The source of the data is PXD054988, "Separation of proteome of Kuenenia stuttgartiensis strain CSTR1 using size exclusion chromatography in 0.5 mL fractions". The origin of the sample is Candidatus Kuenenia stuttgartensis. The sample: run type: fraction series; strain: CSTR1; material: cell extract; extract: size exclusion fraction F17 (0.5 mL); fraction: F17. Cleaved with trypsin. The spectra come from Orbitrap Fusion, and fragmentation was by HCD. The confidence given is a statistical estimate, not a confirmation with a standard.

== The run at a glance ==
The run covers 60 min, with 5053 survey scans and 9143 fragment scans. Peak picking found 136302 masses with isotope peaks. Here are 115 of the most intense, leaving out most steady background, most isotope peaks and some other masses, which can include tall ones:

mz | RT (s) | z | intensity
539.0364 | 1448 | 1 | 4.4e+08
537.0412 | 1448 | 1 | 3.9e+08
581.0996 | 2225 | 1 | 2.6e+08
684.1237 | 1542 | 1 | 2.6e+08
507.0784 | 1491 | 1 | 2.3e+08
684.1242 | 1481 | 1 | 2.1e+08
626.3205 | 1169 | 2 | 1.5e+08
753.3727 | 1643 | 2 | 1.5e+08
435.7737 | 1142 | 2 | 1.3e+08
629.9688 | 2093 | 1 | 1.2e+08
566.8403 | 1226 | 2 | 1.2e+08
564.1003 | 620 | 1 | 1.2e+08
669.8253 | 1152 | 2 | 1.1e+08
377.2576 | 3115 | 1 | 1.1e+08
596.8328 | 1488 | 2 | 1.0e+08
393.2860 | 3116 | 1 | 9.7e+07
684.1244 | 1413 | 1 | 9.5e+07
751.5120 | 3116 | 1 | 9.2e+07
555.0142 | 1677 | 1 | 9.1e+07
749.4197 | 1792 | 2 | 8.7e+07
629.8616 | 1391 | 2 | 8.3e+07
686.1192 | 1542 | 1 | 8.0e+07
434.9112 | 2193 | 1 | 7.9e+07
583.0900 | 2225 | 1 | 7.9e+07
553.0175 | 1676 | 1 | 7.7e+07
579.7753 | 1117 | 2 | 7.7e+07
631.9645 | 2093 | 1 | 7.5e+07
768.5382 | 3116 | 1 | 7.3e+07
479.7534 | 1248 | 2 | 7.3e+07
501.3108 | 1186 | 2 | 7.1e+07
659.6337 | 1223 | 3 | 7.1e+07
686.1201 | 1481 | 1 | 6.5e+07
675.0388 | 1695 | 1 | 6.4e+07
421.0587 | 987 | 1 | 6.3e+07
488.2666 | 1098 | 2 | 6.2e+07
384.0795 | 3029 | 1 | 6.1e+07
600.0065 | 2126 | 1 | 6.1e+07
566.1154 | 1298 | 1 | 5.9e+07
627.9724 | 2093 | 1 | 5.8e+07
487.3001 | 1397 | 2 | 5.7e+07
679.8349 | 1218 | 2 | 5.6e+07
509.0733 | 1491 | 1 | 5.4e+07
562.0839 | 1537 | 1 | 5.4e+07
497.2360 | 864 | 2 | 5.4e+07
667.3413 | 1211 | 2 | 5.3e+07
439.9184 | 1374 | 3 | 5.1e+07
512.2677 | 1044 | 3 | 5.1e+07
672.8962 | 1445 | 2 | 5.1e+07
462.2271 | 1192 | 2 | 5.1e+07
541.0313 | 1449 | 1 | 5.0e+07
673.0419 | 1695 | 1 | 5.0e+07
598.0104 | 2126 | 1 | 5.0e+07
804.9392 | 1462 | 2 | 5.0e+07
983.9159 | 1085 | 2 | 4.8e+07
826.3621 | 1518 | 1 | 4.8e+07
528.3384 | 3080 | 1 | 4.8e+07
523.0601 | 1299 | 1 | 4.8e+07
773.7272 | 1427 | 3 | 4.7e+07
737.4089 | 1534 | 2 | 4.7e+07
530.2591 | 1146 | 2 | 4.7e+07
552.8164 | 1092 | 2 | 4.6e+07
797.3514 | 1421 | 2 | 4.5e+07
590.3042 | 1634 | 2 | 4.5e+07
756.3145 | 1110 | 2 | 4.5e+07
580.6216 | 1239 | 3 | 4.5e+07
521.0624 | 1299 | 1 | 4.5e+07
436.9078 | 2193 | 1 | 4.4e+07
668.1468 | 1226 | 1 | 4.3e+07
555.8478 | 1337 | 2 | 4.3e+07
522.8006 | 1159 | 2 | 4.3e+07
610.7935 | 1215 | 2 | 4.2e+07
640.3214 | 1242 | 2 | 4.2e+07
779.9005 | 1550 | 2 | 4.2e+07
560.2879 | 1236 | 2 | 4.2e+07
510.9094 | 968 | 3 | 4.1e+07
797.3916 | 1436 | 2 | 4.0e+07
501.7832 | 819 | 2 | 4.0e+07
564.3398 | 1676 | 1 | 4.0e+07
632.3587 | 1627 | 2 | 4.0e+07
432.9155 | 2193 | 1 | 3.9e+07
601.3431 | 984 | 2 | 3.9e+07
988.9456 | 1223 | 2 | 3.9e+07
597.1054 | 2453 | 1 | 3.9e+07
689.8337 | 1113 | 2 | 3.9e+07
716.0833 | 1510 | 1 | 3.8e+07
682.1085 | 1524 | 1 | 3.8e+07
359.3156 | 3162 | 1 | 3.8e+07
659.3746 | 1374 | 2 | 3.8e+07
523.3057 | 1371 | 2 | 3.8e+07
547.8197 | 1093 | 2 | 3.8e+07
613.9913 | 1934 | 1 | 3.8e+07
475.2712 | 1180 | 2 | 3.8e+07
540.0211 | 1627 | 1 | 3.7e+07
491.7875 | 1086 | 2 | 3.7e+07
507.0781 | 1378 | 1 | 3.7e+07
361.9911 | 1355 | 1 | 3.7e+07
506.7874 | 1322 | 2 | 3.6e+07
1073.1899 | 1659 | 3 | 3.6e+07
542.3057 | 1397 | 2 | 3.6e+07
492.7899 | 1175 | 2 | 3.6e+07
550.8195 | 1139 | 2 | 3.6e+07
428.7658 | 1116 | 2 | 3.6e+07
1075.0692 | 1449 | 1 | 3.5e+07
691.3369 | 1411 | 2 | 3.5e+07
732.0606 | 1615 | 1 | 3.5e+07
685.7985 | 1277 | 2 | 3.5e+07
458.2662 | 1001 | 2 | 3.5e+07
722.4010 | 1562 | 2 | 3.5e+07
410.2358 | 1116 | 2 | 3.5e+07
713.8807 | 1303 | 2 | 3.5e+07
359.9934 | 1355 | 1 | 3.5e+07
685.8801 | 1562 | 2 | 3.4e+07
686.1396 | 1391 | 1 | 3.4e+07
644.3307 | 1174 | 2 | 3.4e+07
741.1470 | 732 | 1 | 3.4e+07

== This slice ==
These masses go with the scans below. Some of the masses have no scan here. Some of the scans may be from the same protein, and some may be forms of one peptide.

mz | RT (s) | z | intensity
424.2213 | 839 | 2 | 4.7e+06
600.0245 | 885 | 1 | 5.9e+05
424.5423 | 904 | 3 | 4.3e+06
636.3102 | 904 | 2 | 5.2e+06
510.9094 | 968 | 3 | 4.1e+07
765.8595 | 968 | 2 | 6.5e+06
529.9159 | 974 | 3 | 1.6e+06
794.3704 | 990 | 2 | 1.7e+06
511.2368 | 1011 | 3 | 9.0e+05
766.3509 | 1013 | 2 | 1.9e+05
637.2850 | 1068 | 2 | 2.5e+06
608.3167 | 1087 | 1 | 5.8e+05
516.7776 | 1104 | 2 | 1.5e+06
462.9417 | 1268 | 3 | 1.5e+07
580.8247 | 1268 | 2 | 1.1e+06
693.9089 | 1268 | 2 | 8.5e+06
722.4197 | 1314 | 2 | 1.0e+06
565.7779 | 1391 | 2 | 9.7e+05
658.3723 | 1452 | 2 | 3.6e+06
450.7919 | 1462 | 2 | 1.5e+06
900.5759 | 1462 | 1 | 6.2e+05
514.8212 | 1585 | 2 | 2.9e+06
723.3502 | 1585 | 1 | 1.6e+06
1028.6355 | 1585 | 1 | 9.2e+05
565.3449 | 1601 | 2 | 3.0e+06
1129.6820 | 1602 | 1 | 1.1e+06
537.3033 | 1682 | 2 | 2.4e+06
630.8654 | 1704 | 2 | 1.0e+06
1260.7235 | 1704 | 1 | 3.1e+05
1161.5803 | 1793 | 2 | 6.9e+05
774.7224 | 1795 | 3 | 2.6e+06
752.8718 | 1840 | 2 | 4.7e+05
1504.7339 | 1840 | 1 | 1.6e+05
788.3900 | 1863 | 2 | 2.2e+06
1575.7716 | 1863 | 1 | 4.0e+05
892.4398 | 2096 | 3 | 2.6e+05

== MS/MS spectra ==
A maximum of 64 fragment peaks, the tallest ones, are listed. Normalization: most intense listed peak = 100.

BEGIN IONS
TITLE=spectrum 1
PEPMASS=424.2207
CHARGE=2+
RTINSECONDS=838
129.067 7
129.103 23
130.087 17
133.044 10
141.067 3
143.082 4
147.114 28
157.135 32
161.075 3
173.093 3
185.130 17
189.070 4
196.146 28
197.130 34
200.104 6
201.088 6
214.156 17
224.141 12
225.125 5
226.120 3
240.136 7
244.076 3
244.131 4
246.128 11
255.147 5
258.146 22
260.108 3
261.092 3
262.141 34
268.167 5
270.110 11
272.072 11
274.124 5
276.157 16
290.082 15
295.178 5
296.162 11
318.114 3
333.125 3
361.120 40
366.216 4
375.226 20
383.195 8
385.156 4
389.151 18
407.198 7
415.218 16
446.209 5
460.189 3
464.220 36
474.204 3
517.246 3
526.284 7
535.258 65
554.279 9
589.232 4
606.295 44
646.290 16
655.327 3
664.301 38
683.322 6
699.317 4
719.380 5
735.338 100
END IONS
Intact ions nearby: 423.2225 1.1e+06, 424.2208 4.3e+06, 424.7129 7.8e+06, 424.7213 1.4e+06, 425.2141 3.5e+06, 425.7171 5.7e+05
Best candidate: QLAAGMEK (almost certain, 99%)
From: Glutamate-1-semialdehyde 2,1-aminomutase (hemL, Q1Q3G1, Kuenenia stuttgartiensis)
What each peak is:
y1 147.114
y2 276.157
y3 407.198
y4 464.220
y5 535.258
y6 606.295
y7 719.380
y1-H2O 129.103
y1-NH3 130.087
y2-H2O 258.146
y4-H2O 446.209
y5-H2O 517.246
b2-H2O 224.141
b2-NH3 225.125
b3-H2O 295.178
b3-NH3 296.162
b4-H2O 366.216
b6-H2O 554.279
b7-H2O 683.322
a2 214.156
prec-H2O++ 415.218
internal AAG 200.104
internal AGM 260.108
internal GME 318.114
internal AGME 389.151

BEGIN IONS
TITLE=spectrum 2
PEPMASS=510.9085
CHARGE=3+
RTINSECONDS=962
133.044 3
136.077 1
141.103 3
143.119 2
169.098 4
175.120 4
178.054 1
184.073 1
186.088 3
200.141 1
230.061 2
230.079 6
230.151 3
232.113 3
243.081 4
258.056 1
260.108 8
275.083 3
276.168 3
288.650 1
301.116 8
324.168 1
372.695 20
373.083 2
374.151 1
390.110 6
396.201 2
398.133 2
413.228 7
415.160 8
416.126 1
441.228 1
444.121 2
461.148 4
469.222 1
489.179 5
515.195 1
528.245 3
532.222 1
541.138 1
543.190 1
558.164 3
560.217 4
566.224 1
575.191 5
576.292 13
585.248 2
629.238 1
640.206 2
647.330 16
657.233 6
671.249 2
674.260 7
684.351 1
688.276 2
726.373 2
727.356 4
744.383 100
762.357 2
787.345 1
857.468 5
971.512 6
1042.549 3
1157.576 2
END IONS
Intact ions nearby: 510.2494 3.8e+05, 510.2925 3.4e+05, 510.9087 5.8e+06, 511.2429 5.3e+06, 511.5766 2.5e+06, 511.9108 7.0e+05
Best candidate: VC[Carbamidomethyl]NDANIPAYHTR (almost certain, 99%)
From: Glutamate-1-semialdehyde 2,1-aminomutase (hemL, Q1Q3G1, Kuenenia stuttgartiensis)
What each peak is:
y1 175.120
y2 276.168
y3 413.228
y4 576.292
y4++ 288.650
y5 647.330
y5++ 324.168
y6 744.383
y6++ 372.695
y7 857.468
y8 971.512
y9 1042.549
y10 1157.576
b2 260.108
b3 374.151
b4 489.179
b5 560.217
b6 674.260
b7 787.345
y3-NH3 396.201
y6-H2O 726.373
y6-NH3 727.356
b5-NH3 543.190
b6-NH3 657.233
a2 232.113
a5 532.222
internal PA-CO 141.103
internal PA 169.098
internal AN 186.088
internal ND 230.079
internal C[Carbamidomethyl]N 275.083
internal NDA 301.116
internal C[Carbamidomethyl]ND 390.110
internal NDAN 415.160
internal C[Carbamidomethyl]NDA 461.148
internal PAYH 469.222
imm(C(cam)) 133.044
imm(Y) 136.077

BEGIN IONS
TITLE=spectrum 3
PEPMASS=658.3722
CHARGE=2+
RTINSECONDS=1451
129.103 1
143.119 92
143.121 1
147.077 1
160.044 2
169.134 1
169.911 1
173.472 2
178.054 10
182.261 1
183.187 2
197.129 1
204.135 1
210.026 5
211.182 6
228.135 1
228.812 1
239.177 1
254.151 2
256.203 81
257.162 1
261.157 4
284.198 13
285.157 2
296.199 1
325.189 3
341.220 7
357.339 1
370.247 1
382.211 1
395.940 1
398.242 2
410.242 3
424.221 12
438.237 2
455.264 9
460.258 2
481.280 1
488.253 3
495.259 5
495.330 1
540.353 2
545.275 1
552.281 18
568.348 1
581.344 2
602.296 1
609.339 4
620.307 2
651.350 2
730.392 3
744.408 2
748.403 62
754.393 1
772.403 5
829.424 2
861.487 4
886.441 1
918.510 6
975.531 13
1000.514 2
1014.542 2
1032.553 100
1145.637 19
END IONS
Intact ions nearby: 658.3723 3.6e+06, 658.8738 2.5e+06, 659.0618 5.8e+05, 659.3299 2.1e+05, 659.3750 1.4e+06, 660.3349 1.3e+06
Best candidate: [Carbamidomethyl]-IIGGGLPVGAYGGK (more likely than not, 80%)
From: Glutamate-1-semialdehyde 2,1-aminomutase (hemL, Q1Q3G1, Kuenenia stuttgartiensis), if the peptide is right
What each peak is:
y2 204.135
y3 261.157
y4 424.221
y5 495.259
y6 552.281
y7 651.350
y8 748.403
y9 861.487
y10 918.510
y11 975.531
y12 1032.553
y13 1145.637
b2 284.198
b3 341.220
b4 398.242
b5 455.264
b6 568.348
y1-H2O 129.103
a1 143.119
a2 256.203
a4 370.247
a6 540.353
internal PV-CO 169.134
internal PV 197.129
internal IGG 228.135
internal PVG 254.151
internal IGGG 285.157
internal GGLP 325.189
internal PVGAY 488.253
internal PVGAYG 545.275

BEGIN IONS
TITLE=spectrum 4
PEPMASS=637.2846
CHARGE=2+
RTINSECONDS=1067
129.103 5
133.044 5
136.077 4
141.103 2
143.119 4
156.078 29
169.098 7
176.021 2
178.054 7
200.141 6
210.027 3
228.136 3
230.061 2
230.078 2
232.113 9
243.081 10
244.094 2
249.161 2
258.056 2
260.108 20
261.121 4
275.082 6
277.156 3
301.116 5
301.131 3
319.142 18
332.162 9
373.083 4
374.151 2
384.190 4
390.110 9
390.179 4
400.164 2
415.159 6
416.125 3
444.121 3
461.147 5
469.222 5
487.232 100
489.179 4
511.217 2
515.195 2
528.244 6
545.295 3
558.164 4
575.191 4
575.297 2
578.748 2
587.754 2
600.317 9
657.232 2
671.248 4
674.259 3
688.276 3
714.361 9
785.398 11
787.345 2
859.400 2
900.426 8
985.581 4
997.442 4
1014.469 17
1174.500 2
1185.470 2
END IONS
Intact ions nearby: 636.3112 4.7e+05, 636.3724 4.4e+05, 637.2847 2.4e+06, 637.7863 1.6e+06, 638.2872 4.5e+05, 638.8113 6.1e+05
Compared with scan 2, this peptide measures about 257.15 Da lighter. The peaks in common include that scan's b2, b3, b4, b6 and b7. Shifted by that mass: scan 2's y3 to 156.078 (y1 here), y4 to 319.142 (y2 here), y5 to 390.179 (y3 here), y6 to 487.232 (y4 here), y7 to 600.317 (y5 here).
Best candidate: VC[Carbamidomethyl]NDANIPAYH (almost certain, 99%)
From: Glutamate-1-semialdehyde 2,1-aminomutase (hemL, Q1Q3G1, Kuenenia stuttgartiensis)
What each peak is:
y1 156.078
y2 319.142
y3 390.179
y4 487.232
y5 600.317
y6 714.361
y7 785.398
y8 900.426
y9 1014.469
y10 1174.500
y10++ 587.754
b2 260.108
b3 374.151
b4 489.179
b6 674.259
b7 787.345
y2-H2O 301.131
y4-H2O 469.222
y9-NH3 997.442
y10-H2O++ 578.748
b6-NH3 657.232
a2 232.113
internal PA-CO 141.103
internal PA 169.098
internal NI-CO 200.141
internal NI 228.136
internal ND 230.078
internal C[Carbamidomethyl]N 275.082
internal NDA 301.116
internal PAY 332.162
internal C[Carbamidomethyl]ND 390.110
internal NDAN 415.159
internal C[Carbamidomethyl]NDA 461.147
imm(C(cam)) 133.044
imm(Y) 136.077

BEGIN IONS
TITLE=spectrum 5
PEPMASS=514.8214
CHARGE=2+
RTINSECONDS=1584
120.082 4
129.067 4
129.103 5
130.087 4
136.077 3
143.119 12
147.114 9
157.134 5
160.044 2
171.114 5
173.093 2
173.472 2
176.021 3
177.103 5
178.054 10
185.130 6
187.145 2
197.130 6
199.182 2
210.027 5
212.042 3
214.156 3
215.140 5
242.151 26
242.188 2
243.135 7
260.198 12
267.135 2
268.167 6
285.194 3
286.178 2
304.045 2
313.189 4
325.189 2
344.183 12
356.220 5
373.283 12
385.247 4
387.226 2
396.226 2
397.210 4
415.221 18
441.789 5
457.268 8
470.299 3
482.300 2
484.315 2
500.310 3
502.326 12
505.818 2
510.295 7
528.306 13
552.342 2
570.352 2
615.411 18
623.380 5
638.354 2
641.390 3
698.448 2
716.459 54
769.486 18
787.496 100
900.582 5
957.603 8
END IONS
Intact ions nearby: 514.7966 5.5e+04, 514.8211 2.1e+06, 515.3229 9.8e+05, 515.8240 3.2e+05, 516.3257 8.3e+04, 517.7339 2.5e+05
Best candidate: AGIATLEILK (almost certain, 99%)
From: Glutamate-1-semialdehyde 2,1-aminomutase (hemL, Q1Q3G1, Kuenenia stuttgartiensis)
What each peak is:
y1 147.114
y2 260.198
y3 373.283
y4 502.326
y5 615.411
y6 716.459
y7 787.496
y8 900.582
y9 957.603
b2 129.067
b3 242.151
b4 313.189
y1-H2O 129.103
y1-NH3 130.087
y2-H2O 242.188
y4-H2O 484.315
y6-H2O 698.448
y7-H2O 769.486
y7-H2O++ 385.247
y8-H2O++ 441.789
y9-H2O++ 470.299
b5-H2O 396.226
b7-H2O 638.354
a3 214.156
a4 285.194
prec-H2O++ 505.818
internal GI-CO 143.119
internal IA-CO 157.134
internal GI 171.114
internal AT 173.093
internal IA 185.130
internal TL-CO 187.145
internal TL-H2O 197.130
internal TL 215.140
internal LE 243.135
internal IAT-H2O 268.167
internal IAT 286.178
internal TLE 344.183
internal LEI 356.220
internal ATLE 415.221
internal TLEI 457.268

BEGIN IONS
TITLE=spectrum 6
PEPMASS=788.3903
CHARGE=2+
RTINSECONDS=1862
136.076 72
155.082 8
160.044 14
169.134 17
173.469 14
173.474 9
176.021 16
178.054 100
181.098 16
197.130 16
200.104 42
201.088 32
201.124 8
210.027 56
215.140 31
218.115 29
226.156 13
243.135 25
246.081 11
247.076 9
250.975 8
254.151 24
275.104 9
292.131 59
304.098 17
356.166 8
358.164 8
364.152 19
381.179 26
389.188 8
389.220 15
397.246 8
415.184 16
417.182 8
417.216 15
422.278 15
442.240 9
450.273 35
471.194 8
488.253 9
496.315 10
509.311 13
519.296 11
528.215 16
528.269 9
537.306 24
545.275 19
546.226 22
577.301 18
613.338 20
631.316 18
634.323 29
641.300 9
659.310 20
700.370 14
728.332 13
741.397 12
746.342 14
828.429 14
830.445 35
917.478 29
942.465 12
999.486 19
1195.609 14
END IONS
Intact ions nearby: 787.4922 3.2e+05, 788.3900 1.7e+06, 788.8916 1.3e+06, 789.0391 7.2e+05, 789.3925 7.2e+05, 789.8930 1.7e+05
Best candidate: EIMDGISPVGPVYQA (almost certain, 99%)
From: Glutamate-1-semialdehyde 2,1-aminomutase (hemL, Q1Q3G1, Kuenenia stuttgartiensis)
What each peak is:
y2 218.115
y3 381.179
y5 577.301
y6 634.323
y8 830.445
y9 917.478
b2 243.135
b5 546.226
b6 659.310
b7 746.342
b9 942.465
b10 999.486
b12 1195.609
y2-H2O 200.104
y2-NH3 201.088
y3-NH3 364.152
b3-H2O 356.166
b4-H2O 471.194
b5-H2O 528.215
b6-H2O 641.300
b7-H2O 728.332
a2 215.140
a6 631.316
internal PVG 254.151
internal MDG 304.098
internal ISPV 397.246
internal IMDG 417.182
internal GPVY 417.216
internal PVGPV 450.273
internal PVYQ 488.253
internal PVGPVY 613.338
imm(Y) 136.076

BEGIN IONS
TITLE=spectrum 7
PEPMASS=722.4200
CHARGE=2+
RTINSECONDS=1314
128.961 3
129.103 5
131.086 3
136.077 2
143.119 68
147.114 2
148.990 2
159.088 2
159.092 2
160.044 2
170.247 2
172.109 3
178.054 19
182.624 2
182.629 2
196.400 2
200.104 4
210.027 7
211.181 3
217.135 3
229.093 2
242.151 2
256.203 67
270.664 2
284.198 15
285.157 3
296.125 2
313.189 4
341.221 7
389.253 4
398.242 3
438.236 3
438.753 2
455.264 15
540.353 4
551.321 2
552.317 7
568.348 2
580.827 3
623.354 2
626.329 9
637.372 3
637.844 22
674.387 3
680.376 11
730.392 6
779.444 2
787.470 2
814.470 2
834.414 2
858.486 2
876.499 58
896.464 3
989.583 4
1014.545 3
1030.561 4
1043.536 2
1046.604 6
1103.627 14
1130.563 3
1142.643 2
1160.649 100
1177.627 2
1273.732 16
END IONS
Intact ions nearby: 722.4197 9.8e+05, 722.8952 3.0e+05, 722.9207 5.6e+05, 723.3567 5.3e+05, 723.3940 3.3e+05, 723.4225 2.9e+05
Best candidate: [Carbamidomethyl]-IIGGGLPVGAYGGKK (more likely than not, 75%)
From: Glutamate-1-semialdehyde 2,1-aminomutase (hemL, Q1Q3G1, Kuenenia stuttgartiensis), if the peptide is right
What each peak is:
y1 147.114
y4 389.253
y5 552.317
y6 623.354
y7 680.376
y8 779.444
y9 876.499
y9++ 438.753
y10 989.583
y11 1046.604
y12 1103.627
y13 1160.649
y13++ 580.827
y14 1273.732
y14++ 637.372
b2 284.198
b3 341.221
b4 398.242
b5 455.264
b6 568.348
y1-H2O 129.103
a1 143.119
a2 256.203
a6 540.353
internal IGGG 285.157
imm(Y) 136.077

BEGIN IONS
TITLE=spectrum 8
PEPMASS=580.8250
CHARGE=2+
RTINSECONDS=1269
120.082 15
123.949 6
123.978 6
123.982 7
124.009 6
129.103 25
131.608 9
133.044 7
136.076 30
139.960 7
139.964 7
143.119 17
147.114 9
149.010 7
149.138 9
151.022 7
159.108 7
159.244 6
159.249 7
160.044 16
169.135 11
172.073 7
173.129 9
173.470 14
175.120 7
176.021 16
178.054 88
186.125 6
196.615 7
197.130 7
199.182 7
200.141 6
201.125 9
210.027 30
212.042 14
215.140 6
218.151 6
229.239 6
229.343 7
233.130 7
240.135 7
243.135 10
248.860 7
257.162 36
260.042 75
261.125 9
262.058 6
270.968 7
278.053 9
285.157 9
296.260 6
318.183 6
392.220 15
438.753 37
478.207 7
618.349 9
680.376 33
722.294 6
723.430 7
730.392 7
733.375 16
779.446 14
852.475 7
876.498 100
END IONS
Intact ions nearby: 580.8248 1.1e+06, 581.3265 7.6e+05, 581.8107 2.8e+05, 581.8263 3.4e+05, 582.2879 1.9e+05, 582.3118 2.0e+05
Best candidate: GGGLPVGAYGGKK (highly likely, 85%)
From: Glutamate-1-semialdehyde 2,1-aminomutase (hemL, Q1Q3G1, Kuenenia stuttgartiensis)
What each peak is:
y1 147.114
y7 680.376
y8 779.446
y9 876.498
y9++ 438.753
b3 172.073
b4 285.157
y1-H2O 129.103
a4 257.162
imm(Y) 136.076

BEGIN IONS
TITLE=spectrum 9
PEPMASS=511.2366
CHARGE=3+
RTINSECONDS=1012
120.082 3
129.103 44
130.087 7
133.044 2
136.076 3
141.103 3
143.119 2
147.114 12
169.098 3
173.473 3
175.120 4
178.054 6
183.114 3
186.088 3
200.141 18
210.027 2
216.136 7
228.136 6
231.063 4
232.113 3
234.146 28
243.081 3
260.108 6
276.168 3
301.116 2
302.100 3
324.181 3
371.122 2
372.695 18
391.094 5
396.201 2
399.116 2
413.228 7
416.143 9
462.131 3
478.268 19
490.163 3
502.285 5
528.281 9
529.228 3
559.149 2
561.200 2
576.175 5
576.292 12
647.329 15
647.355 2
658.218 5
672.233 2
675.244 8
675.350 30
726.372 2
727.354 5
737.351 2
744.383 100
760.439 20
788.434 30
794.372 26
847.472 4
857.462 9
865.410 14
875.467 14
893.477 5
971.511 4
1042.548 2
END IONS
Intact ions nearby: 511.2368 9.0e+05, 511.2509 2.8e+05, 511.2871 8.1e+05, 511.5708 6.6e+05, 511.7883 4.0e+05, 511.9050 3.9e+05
Compared with scan 2, this peptide measures about 0.98 Da heavier. The peaks in common include that scan's y3, y4, y5, y6, y6++, y7, y8 and y9. Shifted by that mass: scan 2's b4 to 490.163, b5 to 561.200, b6 to 675.244.
Best candidate: VC[Carbamidomethyl]N[Deamidated]DANIPAYHTR (highly likely, 95%)
From: Glutamate-1-semialdehyde 2,1-aminomutase (hemL, Q1Q3G1, Kuenenia stuttgartiensis)
What each peak is:
y1 175.120
y2 276.168
y3 413.228
y4 576.292
y5 647.329
y6 744.383
y6++ 372.695
y7 857.462
y8 971.511
y9 1042.548
b2 260.108
b4 490.163
b5 561.200
b6 675.244
y3-NH3 396.201
y6-H2O 726.372
y6-NH3 727.354
b6-NH3 658.218
a2 232.113
internal DAN 301.116
internal N[Deamidated]DA 302.100
internal C[Carbamidomethyl]N[Deamidated]D 391.094
internal N[Deamidated]DAN 416.143
internal C[Carbamidomethyl]N[Deamidated]DA 462.131
imm(C(cam)) 133.044
imm(Y) 136.076

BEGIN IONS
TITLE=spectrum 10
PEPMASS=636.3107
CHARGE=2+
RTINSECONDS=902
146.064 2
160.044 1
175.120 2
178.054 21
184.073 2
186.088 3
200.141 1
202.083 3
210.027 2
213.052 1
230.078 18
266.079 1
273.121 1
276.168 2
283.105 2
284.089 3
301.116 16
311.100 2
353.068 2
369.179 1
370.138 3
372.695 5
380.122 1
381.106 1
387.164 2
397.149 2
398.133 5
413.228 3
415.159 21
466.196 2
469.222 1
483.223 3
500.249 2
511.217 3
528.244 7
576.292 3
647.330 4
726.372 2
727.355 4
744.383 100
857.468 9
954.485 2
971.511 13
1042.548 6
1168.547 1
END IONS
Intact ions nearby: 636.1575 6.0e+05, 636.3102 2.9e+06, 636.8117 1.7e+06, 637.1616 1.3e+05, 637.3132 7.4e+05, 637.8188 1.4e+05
Relative to scan 2, this peptide measures about 259.10 Da lighter. Recurring here: scan 2's y3, y4, y5, y6, y6++, y7, y8 and y9. Shifted by that mass: that scan's b4 to 230.078 (b2 here), b5 to 301.116 (b3 here), b6 to 415.159 (b4 here), b7 to 528.244 (b5 here).
Best candidate: NDANIPAYHTR (almost certain, 99%)
From: Glutamate-1-semialdehyde 2,1-aminomutase (hemL, Q1Q3G1, Kuenenia stuttgartiensis)
What each peak is:
y1 175.120
y2 276.168
y3 413.228
y4 576.292
y5 647.330
y6 744.383
y6++ 372.695
y7 857.468
y8 971.511
y9 1042.548
b2 230.078
b3 301.116
b4 415.159
b5 528.244
y6-H2O 726.372
y6-NH3 727.355
y8-NH3 954.485
b2-NH3 213.052
b3-H2O 283.105
b3-NH3 284.089
b4-H2O 397.149
b4-NH3 398.133
b5-NH3 511.217
a2 202.083
a3 273.121
a4 387.164
a5 500.249
internal AN 186.088
internal PAYH 469.222

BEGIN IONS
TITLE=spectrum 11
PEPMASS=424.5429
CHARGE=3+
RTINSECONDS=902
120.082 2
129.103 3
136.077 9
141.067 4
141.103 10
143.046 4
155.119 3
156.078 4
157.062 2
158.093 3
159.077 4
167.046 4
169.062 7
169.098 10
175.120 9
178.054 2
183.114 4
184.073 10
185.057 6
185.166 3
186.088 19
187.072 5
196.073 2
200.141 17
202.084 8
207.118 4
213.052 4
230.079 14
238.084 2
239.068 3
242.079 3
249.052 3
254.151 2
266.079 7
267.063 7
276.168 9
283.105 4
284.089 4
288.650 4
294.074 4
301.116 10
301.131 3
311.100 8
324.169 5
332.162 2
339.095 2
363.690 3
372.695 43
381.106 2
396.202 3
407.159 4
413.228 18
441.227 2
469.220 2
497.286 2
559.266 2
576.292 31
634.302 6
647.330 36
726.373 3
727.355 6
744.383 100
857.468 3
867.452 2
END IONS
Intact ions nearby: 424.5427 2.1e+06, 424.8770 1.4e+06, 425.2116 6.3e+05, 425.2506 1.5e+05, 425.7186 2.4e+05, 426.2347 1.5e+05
The same neutral mass as scan 10, at another charge and at about the same time. Shared peaks include that scan's y1, y2, y3, y4, y5, y6, y6++ and y7.
Best candidate: NDANIPAYHTR (almost certain, 99%)
From: Glutamate-1-semialdehyde 2,1-aminomutase (hemL, Q1Q3G1, Kuenenia stuttgartiensis)
What each peak is:
y1 175.120
y2 276.168
y3 413.228
y3++ 207.118
y4 576.292
y4++ 288.650
y5 647.330
y5++ 324.169
y6 744.383
y6++ 372.695
y7 857.468
b2 230.079
b3 301.116
y1-NH3 158.093
y3-NH3 396.202
y4-NH3 559.266
y6-H2O 726.373
y6-NH3 727.355
y6-H2O++ 363.690
b2-NH3 213.052
b3-H2O 283.105
b3-NH3 284.089
a2 202.084
internal PA-CO 141.103
internal DA-CO 159.077
internal PA 169.098
internal AN 186.088
internal DA 187.072
internal YH 301.131
internal PAY 332.162
internal PAYH 469.220
imm(Y) 136.077

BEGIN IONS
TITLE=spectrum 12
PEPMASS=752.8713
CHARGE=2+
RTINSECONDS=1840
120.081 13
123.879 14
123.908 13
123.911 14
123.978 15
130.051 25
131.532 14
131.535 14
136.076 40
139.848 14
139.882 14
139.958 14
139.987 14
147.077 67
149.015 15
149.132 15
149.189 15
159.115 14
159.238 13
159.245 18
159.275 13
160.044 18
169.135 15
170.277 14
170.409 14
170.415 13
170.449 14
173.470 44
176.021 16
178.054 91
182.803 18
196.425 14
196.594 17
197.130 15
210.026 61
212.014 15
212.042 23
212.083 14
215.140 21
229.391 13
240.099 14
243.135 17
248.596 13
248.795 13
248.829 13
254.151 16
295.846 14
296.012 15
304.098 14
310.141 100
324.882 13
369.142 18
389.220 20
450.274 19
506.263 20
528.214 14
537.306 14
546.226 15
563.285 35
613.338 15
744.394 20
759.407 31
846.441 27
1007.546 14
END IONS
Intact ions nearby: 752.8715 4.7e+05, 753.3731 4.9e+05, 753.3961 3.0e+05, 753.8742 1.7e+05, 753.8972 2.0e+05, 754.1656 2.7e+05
Relative to scan 6, this peptide measures about 71.04 Da lighter. The peaks in common include scan 6's b2 and b5. Moved by the same mass: that scan's y2 to 147.077 (y1 here), y3 to 310.141 (y2 here), y5 to 506.263 (y4 here), y6 to 563.285 (y5 here), y8 to 759.407 (y7 here).
Best candidate: EIMDGISPVGPVYQ (almost certain, 99%)
From: Glutamate-1-semialdehyde 2,1-aminomutase (hemL, Q1Q3G1, Kuenenia stuttgartiensis)
What each peak is:
y1 147.077
y2 310.141
y4 506.263
y5 563.285
y7 759.407
y8 846.441
b2 243.135
b5 546.226
y1-NH3 130.051
b5-H2O 528.214
a2 215.140
internal PVG 254.151
internal MDG 304.098
internal PVGPV 450.274
internal PVGPVY 613.338
imm(Y) 136.076

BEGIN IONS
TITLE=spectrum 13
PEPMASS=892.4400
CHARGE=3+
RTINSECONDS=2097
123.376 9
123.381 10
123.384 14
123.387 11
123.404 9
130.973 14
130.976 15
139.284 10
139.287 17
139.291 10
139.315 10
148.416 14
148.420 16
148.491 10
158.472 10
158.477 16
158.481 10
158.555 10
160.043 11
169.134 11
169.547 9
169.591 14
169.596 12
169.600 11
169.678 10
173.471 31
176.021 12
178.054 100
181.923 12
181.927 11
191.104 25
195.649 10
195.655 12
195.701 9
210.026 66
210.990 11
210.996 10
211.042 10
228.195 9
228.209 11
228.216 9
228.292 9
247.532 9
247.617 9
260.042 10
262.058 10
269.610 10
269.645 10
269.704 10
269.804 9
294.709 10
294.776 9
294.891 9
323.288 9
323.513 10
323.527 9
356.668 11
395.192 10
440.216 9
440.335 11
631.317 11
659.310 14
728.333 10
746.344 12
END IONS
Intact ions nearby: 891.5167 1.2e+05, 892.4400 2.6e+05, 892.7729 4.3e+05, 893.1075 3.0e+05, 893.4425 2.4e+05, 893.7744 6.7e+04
Best candidate: EIMDGISPVGPVYQAGTLSGNPVAMTA (about even, 60%)
From: Glutamate-1-semialdehyde 2,1-aminomutase (hemL, Q1Q3G1, Kuenenia stuttgartiensis), if the peptide is right
What each peak is:
y2 191.104
b6 659.310
b7 746.344
b7-H2O 728.333
a6 631.317

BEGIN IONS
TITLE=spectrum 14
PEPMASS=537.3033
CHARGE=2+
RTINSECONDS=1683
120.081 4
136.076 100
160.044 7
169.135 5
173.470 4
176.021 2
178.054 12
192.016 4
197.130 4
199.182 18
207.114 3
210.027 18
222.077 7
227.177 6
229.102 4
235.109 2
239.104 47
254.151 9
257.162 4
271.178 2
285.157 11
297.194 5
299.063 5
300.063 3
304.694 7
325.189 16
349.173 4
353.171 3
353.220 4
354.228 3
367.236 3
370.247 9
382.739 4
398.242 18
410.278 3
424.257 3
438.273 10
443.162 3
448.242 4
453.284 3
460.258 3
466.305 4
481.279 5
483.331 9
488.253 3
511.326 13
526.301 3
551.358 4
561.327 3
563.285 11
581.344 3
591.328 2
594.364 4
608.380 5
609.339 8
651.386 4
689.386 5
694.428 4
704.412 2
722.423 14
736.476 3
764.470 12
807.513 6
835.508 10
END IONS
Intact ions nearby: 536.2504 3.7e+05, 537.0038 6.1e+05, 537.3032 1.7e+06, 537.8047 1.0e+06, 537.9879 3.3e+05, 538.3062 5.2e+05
Best candidate: IIGGGLPVGAYG (almost certain, 99%)
From: Glutamate-1-semialdehyde 2,1-aminomutase (hemL, Q1Q3G1, Kuenenia stuttgartiensis)
What each peak is:
y2 239.104
y6 563.285
b2 227.177
b5 398.242
b6 511.326
b7 608.380
b9 764.470
b10 835.508
a2 199.182
a5 370.247
a6 483.331
a9 736.476
a10 807.513
internal PV-CO 169.135
internal PV 197.130
internal AY-CO 207.114
internal AY 235.109
internal PVG 254.151
internal IGGG 285.157
internal GGLP 325.189
internal GLPV 367.236
internal PVGAY 488.253
imm(Y) 136.076

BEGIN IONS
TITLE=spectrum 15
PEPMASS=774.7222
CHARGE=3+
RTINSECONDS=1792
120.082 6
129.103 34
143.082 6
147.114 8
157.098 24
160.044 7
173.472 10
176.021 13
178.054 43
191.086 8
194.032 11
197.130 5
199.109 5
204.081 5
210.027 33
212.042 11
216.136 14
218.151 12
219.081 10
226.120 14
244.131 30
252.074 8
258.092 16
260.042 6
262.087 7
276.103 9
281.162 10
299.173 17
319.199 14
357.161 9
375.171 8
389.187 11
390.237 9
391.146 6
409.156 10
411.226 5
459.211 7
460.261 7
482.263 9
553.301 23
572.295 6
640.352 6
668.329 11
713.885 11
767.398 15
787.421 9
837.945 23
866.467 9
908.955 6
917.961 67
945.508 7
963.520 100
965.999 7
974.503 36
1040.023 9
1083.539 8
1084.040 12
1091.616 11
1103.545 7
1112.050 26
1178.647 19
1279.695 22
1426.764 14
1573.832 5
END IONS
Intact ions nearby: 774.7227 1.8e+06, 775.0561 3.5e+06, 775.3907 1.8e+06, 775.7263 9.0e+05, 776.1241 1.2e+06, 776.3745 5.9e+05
Best candidate: VGSMLC[Carbamidomethyl]TFFTSKPVVDYATAK (almost certain, 99%)
From: Glutamate-1-semialdehyde 2,1-aminomutase (hemL, Q1Q3G1, Kuenenia stuttgartiensis)
What each peak is:
y1 147.114
y2 218.151
y3 319.199
y4 390.237
y5 553.301
y6 668.329
y7 767.398
y8 866.467
y9 963.520
y9++ 482.263
y10 1091.616
y11 1178.647
y12 1279.695
y12++ 640.352
y13 1426.764
y13++ 713.885
y14 1573.832
y14++ 787.421
y15++ 837.945
y16++ 917.961
y17++ 974.503
y18++ 1040.023
y19++ 1083.539
y20++ 1112.050
b2 157.098
b3 244.131
b4 375.171
y9-H2O 945.508
y16-H2O++ 908.955
y20-NH3++ 1103.545
b3-H2O 226.120
b4-H2O 357.161
a2 129.103
a3 216.136
internal SM-CO 191.086
internal PV 197.130
internal SM 219.081
internal GSM-H2O 258.092
internal C[Carbamidomethyl]T 262.087
internal GSM 276.103
internal GSML 389.187
internal C[Carbamidomethyl]TF-H2O 391.146
internal C[Carbamidomethyl]TF 409.156
internal PVVD 411.226
imm(F) 120.082
y19++ iso1 1084.040

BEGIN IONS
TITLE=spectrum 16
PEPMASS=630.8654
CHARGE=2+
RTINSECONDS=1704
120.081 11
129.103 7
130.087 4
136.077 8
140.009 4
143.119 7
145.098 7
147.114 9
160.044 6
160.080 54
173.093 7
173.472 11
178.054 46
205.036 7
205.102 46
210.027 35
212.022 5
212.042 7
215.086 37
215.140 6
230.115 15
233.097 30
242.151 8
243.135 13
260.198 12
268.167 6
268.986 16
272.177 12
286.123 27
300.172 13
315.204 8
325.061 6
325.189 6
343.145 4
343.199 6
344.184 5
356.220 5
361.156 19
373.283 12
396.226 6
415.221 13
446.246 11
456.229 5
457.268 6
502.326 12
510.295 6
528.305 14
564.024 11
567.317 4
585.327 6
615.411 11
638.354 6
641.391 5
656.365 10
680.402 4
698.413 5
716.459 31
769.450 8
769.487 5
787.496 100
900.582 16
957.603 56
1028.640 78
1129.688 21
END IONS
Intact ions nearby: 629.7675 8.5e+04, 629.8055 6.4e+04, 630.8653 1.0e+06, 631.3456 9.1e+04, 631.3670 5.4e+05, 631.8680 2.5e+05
Against scan 5, this peptide measures about 232.09 Da heavier. The peaks in common include that scan's y2, y3, y4, y5, y6, y7, y8 and y9. Shifted by that mass: scan 5's b2 to 361.156 (b4 here).
Best candidate: MTAGIATLEILK (almost certain, 99%)
From: Glutamate-1-semialdehyde 2,1-aminomutase (hemL, Q1Q3G1, Kuenenia stuttgartiensis)
What each peak is:
y1 147.114
y2 260.198
y3 373.283
y4 502.326
y5 615.411
y6 716.459
y7 787.496
y8 900.582
y9 957.603
y10 1028.640
y11 1129.688
b2 233.097
b4 361.156
y1-H2O 129.103
y1-NH3 130.087
y7-H2O 769.487
b2-H2O 215.086
b3-H2O 286.123
b4-H2O 343.145
b5-H2O 456.229
a2 205.102
internal TA-CO 145.098
internal TA 173.093
internal TL 215.140
internal TAG 230.115
internal AGI 242.151
internal LE 243.135
internal TAGI 343.199
internal TLE 344.184
internal LEI 356.220
internal ATLE 415.221
internal TLEI 457.268

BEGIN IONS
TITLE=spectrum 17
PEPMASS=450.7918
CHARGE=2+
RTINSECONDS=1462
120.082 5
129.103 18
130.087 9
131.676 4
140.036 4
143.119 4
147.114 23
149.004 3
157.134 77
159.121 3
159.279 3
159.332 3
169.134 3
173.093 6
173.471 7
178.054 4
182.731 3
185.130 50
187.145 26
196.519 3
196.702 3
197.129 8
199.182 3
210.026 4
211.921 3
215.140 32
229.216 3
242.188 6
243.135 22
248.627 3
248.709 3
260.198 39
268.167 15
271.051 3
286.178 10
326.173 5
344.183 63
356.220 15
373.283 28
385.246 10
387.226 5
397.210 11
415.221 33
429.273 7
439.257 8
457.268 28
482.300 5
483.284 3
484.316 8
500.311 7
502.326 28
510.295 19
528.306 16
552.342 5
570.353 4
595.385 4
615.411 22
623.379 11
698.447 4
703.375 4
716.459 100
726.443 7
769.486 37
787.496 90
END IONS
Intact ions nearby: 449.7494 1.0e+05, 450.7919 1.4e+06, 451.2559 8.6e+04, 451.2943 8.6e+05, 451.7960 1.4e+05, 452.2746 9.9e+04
Compared with scan 5, this peptide measures about 128.06 Da lighter. Recurring here: that scan's y1, y2, y3, y4, y5, y6 and y7. Moved by the same mass: scan 5's b4 to 185.130 (b2 here).
Best candidate: IATLEILK (almost certain, 99%)
From: Glutamate-1-semialdehyde 2,1-aminomutase (hemL, Q1Q3G1, Kuenenia stuttgartiensis)
What each peak is:
y1 147.114
y2 260.198
y3 373.283
y4 502.326
y5 615.411
y6 716.459
y7 787.496
b2 185.130
b3 286.178
b5 528.306
y1-H2O 129.103
y1-NH3 130.087
y2-H2O 242.188
y4-H2O 484.316
y6-H2O 698.447
y7-H2O 769.486
y7-H2O++ 385.246
b3-H2O 268.167
b5-H2O 510.295
b6-H2O 623.379
a2 157.134
a5 500.311
internal AT 173.093
internal TL-CO 187.145
internal TL-H2O 197.129
internal TL 215.140
internal LE 243.135
internal TLE-H2O 326.173
internal TLE 344.183
internal LEI 356.220
internal ATLE 415.221
internal TLEI 457.268

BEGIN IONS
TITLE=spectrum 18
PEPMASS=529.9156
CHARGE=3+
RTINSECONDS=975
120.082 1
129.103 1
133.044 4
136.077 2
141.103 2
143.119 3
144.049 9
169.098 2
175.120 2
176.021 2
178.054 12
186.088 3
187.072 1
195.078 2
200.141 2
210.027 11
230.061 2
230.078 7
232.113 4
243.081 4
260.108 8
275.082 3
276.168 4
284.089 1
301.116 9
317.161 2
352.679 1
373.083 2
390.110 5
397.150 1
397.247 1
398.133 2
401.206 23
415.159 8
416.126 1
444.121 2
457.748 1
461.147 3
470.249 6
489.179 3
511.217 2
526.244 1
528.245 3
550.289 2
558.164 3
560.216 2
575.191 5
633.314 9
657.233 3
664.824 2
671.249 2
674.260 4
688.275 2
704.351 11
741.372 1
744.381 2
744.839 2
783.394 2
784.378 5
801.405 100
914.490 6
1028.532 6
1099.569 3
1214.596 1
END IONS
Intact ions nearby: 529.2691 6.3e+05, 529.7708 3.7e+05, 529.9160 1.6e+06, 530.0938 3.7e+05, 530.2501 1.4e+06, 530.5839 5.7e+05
Against scan 2, the neutral mass is about 57.02 Da heavier. Shared peaks include that scan's b2, b4, b5, b6, y1 and y2. Shifted by that mass, divided by the ion's charge: that scan's y3 to 470.249, y4 to 633.314, y4++ to 317.161, y5 to 704.351, y5++ to 352.679.
Best candidate: VC[Carbamidomethyl]NDANIPAYH[Carbamidomethyl]TR (highly likely, 90%)
From: Glutamate-1-semialdehyde 2,1-aminomutase (hemL, Q1Q3G1, Kuenenia stuttgartiensis)
What each peak is:
y1 175.120
y2 276.168
y3 470.249
y4 633.314
y4++ 317.161
y5 704.351
y5++ 352.679
y6 801.405
y6++ 401.206
y7 914.490
y7++ 457.748
y8 1028.532
y9 1099.569
y9++ 550.289
y10 1214.596
y11++ 664.824
y12++ 744.839
b2 260.108
b4 489.179
b5 560.216
b6 674.260
y6-H2O 783.394
y6-NH3 784.378
b6-NH3 657.233
a2 232.113
internal PA-CO 141.103
internal PA 169.098
internal AN 186.088
internal DA 187.072
internal ND 230.078
internal C[Carbamidomethyl]N 275.082
internal NDA 301.116
internal C[Carbamidomethyl]ND 390.110
internal NDAN 415.159
internal C[Carbamidomethyl]NDA 461.147
internal PAYH[Carbamidomethyl] 526.244
imm(C(cam)) 133.044
imm(Y) 136.077

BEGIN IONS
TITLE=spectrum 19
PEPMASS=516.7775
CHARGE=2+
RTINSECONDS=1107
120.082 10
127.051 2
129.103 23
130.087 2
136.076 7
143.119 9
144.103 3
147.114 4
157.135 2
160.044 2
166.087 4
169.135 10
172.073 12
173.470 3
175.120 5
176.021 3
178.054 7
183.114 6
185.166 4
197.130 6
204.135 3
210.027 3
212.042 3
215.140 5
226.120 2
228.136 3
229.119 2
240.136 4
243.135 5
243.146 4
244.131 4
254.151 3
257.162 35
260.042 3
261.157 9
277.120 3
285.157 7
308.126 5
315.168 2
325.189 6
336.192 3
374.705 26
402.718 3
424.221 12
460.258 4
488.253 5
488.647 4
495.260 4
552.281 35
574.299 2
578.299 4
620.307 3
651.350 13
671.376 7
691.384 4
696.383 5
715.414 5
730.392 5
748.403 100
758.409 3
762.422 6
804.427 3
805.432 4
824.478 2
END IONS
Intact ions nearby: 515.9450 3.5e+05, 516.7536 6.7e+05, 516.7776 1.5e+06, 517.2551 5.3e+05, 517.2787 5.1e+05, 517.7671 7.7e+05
Relative to scan 8, the neutral mass is about 128.10 Da lighter. Recurring here: scan 8's b3, b4 and y1. Shifted by that mass, divided by the ion's charge: scan 8's y7 to 552.281 (y6 here), y8 to 651.350 (y7 here), y9 to 748.403 (y8 here), y9++ to 374.705 (y8++ here).
Best candidate: GGGLPVGAYGGK (almost certain, 99%)
From: Glutamate-1-semialdehyde 2,1-aminomutase (hemL, Q1Q3G1, Kuenenia stuttgartiensis)
What each peak is:
y1 147.114
y2 204.135
y3 261.157
y4 424.221
y5 495.260
y6 552.281
y7 651.350
y8 748.403
y8++ 374.705
b3 172.073
b4 285.157
y1-H2O 129.103
y1-NH3 130.087
y3-H2O 243.146
y3-NH3 244.131
a4 257.162
internal PV-CO 169.135
internal PV 197.130
internal GGL 228.136
internal PVG 254.151
internal GGLP 325.189
internal PVGAY 488.253
imm(Y) 136.076

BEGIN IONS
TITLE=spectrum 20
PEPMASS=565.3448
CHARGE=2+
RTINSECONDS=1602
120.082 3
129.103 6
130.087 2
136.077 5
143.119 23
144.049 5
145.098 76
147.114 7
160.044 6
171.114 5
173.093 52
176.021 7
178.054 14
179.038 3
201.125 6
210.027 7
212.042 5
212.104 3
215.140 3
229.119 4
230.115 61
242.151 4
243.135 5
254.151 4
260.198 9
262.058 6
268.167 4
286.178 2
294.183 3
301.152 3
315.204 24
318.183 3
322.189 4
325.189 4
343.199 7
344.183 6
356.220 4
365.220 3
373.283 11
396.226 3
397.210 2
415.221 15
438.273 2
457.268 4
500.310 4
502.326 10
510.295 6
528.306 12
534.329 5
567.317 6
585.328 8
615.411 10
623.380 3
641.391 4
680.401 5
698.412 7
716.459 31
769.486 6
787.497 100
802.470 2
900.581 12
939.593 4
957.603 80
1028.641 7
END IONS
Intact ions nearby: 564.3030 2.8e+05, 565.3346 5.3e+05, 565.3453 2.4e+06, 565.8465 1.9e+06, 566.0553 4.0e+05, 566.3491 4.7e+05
Against scan 5, the neutral mass is about 101.05 Da heavier. Recurring here: that scan's y2, y3, y4, y5, y6, y7, y8 and y9. Moved by the same mass: scan 5's b2 to 230.115 (b3 here), b3 to 343.199 (b4 here).
Best candidate: TAGIATLEILK (almost certain, 99%)
From: Glutamate-1-semialdehyde 2,1-aminomutase (hemL, Q1Q3G1, Kuenenia stuttgartiensis)
What each peak is:
y1 147.114
y2 260.198
y3 373.283
y4 502.326
y5 615.411
y6 716.459
y7 787.497
y8 900.581
y9 957.603
y10 1028.641
b2 173.093
b3 230.115
b4 343.199
y1-H2O 129.103
y1-NH3 130.087
y7-H2O 769.486
y9-H2O 939.593
b3-H2O 212.104
b4-H2O 325.189
b5-H2O 396.226
a2 145.098
a4 315.204
internal GI-CO 143.119
internal GI 171.114
internal TL 215.140
internal AGI 242.151
internal LE 243.135
internal IAT-H2O 268.167
internal IAT 286.178
internal TLE 344.183
internal LEI 356.220
internal ATLE 415.221
internal TLEI 457.268

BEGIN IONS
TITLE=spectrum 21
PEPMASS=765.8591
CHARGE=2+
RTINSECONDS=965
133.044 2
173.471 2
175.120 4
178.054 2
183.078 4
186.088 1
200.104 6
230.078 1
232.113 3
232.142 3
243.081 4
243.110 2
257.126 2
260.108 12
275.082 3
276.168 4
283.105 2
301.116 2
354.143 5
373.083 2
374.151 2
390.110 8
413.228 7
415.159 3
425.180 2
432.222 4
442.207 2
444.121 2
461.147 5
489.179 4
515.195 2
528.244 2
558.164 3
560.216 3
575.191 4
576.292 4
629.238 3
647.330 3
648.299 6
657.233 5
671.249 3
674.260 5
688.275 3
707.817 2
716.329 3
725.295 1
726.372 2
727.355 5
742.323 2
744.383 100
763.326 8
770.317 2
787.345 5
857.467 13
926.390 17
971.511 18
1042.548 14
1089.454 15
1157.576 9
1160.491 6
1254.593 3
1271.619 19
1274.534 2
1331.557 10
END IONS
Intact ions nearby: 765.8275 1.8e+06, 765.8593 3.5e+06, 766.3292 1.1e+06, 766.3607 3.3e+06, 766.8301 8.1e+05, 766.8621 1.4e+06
The same neutral mass as scan 2, in a different charge state and at about the same time. Shared peaks include scan 2's y3, y4, y5, y6, y7, y8, y9 and y10.
Best candidate: VC[Carbamidomethyl]NDANIPAYHTR (almost certain, 99%)
From: Glutamate-1-semialdehyde 2,1-aminomutase (hemL, Q1Q3G1, Kuenenia stuttgartiensis)
What each peak is:
y1 175.120
y2 276.168
y3 413.228
y4 576.292
y5 647.330
y6 744.383
y7 857.467
y8 971.511
y9 1042.548
y10 1157.576
y11 1271.619
y12++ 716.329
b2 260.108
b3 374.151
b4 489.179
b5 560.216
b6 674.260
b7 787.345
y6-H2O 726.372
y6-NH3 727.355
y11-NH3 1254.593
y12-NH3++ 707.817
b6-NH3 657.233
b7-NH3 770.317
a2 232.113
internal AN 186.088
internal ND 230.078
internal C[Carbamidomethyl]N 275.082
internal NDA 301.116
internal C[Carbamidomethyl]ND 390.110
internal NDAN 415.159
internal C[Carbamidomethyl]NDA 461.147
imm(C(cam)) 133.044

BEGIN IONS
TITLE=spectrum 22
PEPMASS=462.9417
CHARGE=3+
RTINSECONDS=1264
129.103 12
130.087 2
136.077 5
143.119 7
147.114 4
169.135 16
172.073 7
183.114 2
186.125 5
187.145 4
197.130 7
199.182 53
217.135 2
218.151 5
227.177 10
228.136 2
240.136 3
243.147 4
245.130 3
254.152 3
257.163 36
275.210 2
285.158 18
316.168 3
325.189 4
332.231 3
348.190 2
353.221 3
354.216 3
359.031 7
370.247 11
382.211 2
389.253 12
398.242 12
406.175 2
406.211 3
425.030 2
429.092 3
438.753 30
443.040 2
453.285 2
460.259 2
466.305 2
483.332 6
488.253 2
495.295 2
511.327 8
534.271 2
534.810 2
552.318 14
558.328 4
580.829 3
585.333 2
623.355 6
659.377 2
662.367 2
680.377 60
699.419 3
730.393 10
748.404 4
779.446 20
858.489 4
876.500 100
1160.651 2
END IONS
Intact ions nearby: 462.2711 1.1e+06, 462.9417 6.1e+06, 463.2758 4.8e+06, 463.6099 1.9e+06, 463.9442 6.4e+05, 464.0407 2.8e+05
Against scan 8, the neutral mass is about 226.17 Da heavier. The two peak together, so the shorter may have broken off the longer in the ion source. Recurring here: that scan's y1, y7, y8, y9 and y9++. Shifted by that mass: scan 8's b3 to 398.242 (b5 here), b4 to 511.327 (b6 here).
Best candidate: IIGGGLPVGAYGGKK (almost certain, 99%)
From: Glutamate-1-semialdehyde 2,1-aminomutase (hemL, Q1Q3G1, Kuenenia stuttgartiensis)
What each peak is:
y1 147.114
y2 275.210
y3 332.231
y4 389.253
y5 552.318
y6 623.355
y7 680.377
y8 779.446
y9 876.500
y9++ 438.753
y10++ 495.295
y13 1160.651
y13++ 580.829
b2 227.177
b5 398.242
b6 511.327
y1-H2O 129.103
y1-NH3 130.087
a2 199.182
a5 370.247
a6 483.332
internal PV-CO 169.135
internal GGG 172.073
internal GK 186.125
internal PV 197.130
internal IGG 228.136
internal GGK 243.147
internal PVG 254.152
internal IGGG 285.158
internal GGLP 325.189
internal YGGK 406.211
internal PVGAY 488.253
imm(Y) 136.077

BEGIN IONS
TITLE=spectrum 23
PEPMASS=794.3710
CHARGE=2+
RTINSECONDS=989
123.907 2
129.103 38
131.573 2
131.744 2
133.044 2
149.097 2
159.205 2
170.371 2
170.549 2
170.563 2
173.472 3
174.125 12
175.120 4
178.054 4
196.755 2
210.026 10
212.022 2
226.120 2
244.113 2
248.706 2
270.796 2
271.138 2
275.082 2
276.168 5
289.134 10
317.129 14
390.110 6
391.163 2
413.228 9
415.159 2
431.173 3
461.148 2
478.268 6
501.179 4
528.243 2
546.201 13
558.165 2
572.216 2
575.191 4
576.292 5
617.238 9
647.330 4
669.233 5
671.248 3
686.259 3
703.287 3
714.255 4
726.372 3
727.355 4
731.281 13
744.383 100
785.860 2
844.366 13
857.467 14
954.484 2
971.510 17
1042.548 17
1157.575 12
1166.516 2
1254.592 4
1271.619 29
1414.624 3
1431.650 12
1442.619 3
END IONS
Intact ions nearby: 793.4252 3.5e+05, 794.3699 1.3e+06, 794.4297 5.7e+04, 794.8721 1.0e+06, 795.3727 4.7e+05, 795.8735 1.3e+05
Compared with scan 2, this peptide measures about 57.02 Da heavier. Recurring here: scan 2's y3, y4, y5, y6, y7, y8, y9 and y10. Moved by the same mass: scan 2's b2 to 317.129, b3 to 431.173, b4 to 546.201, b5 to 617.238, b6 to 731.281.
Best candidate: [Carbamidomethyl]-VC[Carbamidomethyl]NDANIPAYHTR (highly likely, 90%)
From: Glutamate-1-semialdehyde 2,1-aminomutase (hemL, Q1Q3G1, Kuenenia stuttgartiensis)
What each peak is:
y1 175.120
y2 276.168
y3 413.228
y4 576.292
y5 647.330
y6 744.383
y7 857.467
y8 971.510
y9 1042.548
y10 1157.575
y11 1271.619
y12 1431.650
b2 317.129
b3 431.173
b4 546.201
b5 617.238
b6 731.281
b7 844.366
y6-H2O 726.372
y6-NH3 727.355
y8-NH3 954.484
y11-NH3 1254.592
y12-NH3 1414.624
b6-NH3 714.255
a1 129.103
a2 289.134
a6 703.287
prec-NH3++ 785.860
internal C[Carbamidomethyl]N 275.082
internal C[Carbamidomethyl]ND 390.110
internal NDAN 415.159
internal C[Carbamidomethyl]NDA 461.148
imm(C(cam)) 133.044

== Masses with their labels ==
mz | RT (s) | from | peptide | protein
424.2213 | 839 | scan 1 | QLAAGMEK | hemL
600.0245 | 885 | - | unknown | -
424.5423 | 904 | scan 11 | NDANIPAYHTR | hemL
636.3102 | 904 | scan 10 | NDANIPAYHTR | hemL
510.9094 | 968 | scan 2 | VC[Carbamidomethyl]NDANIPAYHTR | hemL
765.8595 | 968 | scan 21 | VC[Carbamidomethyl]NDANIPAYHTR | hemL
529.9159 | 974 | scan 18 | VC[Carbamidomethyl]NDANIPAYH[Carbamidomethyl]TR | hemL
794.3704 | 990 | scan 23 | [Carbamidomethyl]-VC[Carbamidomethyl]NDANIPAYHTR | hemL
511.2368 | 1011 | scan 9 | VC[Carbamidomethyl]N[Deamidated]DANIPAYHTR | hemL
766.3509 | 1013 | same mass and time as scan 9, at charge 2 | VC[Carbamidomethyl]N[Deamidated]DANIPAYHTR | hemL
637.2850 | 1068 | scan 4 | VC[Carbamidomethyl]NDANIPAYH | hemL
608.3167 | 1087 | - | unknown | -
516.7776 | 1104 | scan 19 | GGGLPVGAYGGK | hemL
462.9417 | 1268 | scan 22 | IIGGGLPVGAYGGKK | hemL
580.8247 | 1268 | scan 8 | GGGLPVGAYGGKK | hemL
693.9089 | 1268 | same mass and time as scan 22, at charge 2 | IIGGGLPVGAYGGKK | hemL
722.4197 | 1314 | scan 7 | [Carbamidomethyl]-IIGGGLPVGAYGGKK (uncertain) | hemL, if the peptide is right
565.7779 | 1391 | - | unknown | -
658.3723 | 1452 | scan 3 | [Carbamidomethyl]-IIGGGLPVGAYGGK (uncertain) | hemL, if the peptide is right
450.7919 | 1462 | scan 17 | IATLEILK | hemL
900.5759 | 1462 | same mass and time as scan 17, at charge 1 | IATLEILK | hemL
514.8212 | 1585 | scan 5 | AGIATLEILK | hemL
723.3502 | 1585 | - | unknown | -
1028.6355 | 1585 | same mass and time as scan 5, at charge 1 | AGIATLEILK | hemL
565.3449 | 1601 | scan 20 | TAGIATLEILK | hemL
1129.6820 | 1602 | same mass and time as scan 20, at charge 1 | TAGIATLEILK | hemL
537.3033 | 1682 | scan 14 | IIGGGLPVGAYG | hemL
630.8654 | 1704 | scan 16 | MTAGIATLEILK | hemL
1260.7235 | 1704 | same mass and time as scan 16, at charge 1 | MTAGIATLEILK | hemL
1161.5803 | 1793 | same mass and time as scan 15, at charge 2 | VGSMLC[Carbamidomethyl]TFFTSKPVVDYATAK | hemL
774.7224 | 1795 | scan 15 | VGSMLC[Carbamidomethyl]TFFTSKPVVDYATAK | hemL
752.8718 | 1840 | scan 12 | EIMDGISPVGPVYQ | hemL
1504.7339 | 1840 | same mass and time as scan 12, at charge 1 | EIMDGISPVGPVYQ | hemL
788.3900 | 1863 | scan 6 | EIMDGISPVGPVYQA | hemL
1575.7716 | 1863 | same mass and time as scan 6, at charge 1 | EIMDGISPVGPVYQA | hemL
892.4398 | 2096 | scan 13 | EIMDGISPVGPVYQAGTLSGNPVAMTA (uncertain) | hemL, if the peptide is right

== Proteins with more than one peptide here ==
- Scans 1, 2, 4, 5, 6, 8, 9, 10, 11, 12, 14, 15, 16, 17, 18, 19, 20, 21, 22 and 23: 15 peptides of Glutamate-1-semialdehyde 2,1-aminomutase (hemL, Q1Q3G1, Kuenenia stuttgartiensis). These scans cover residues 295-324, 334-345 and 359-400 of its 454 residues. Scans 3, 7 and 13 may belong here too.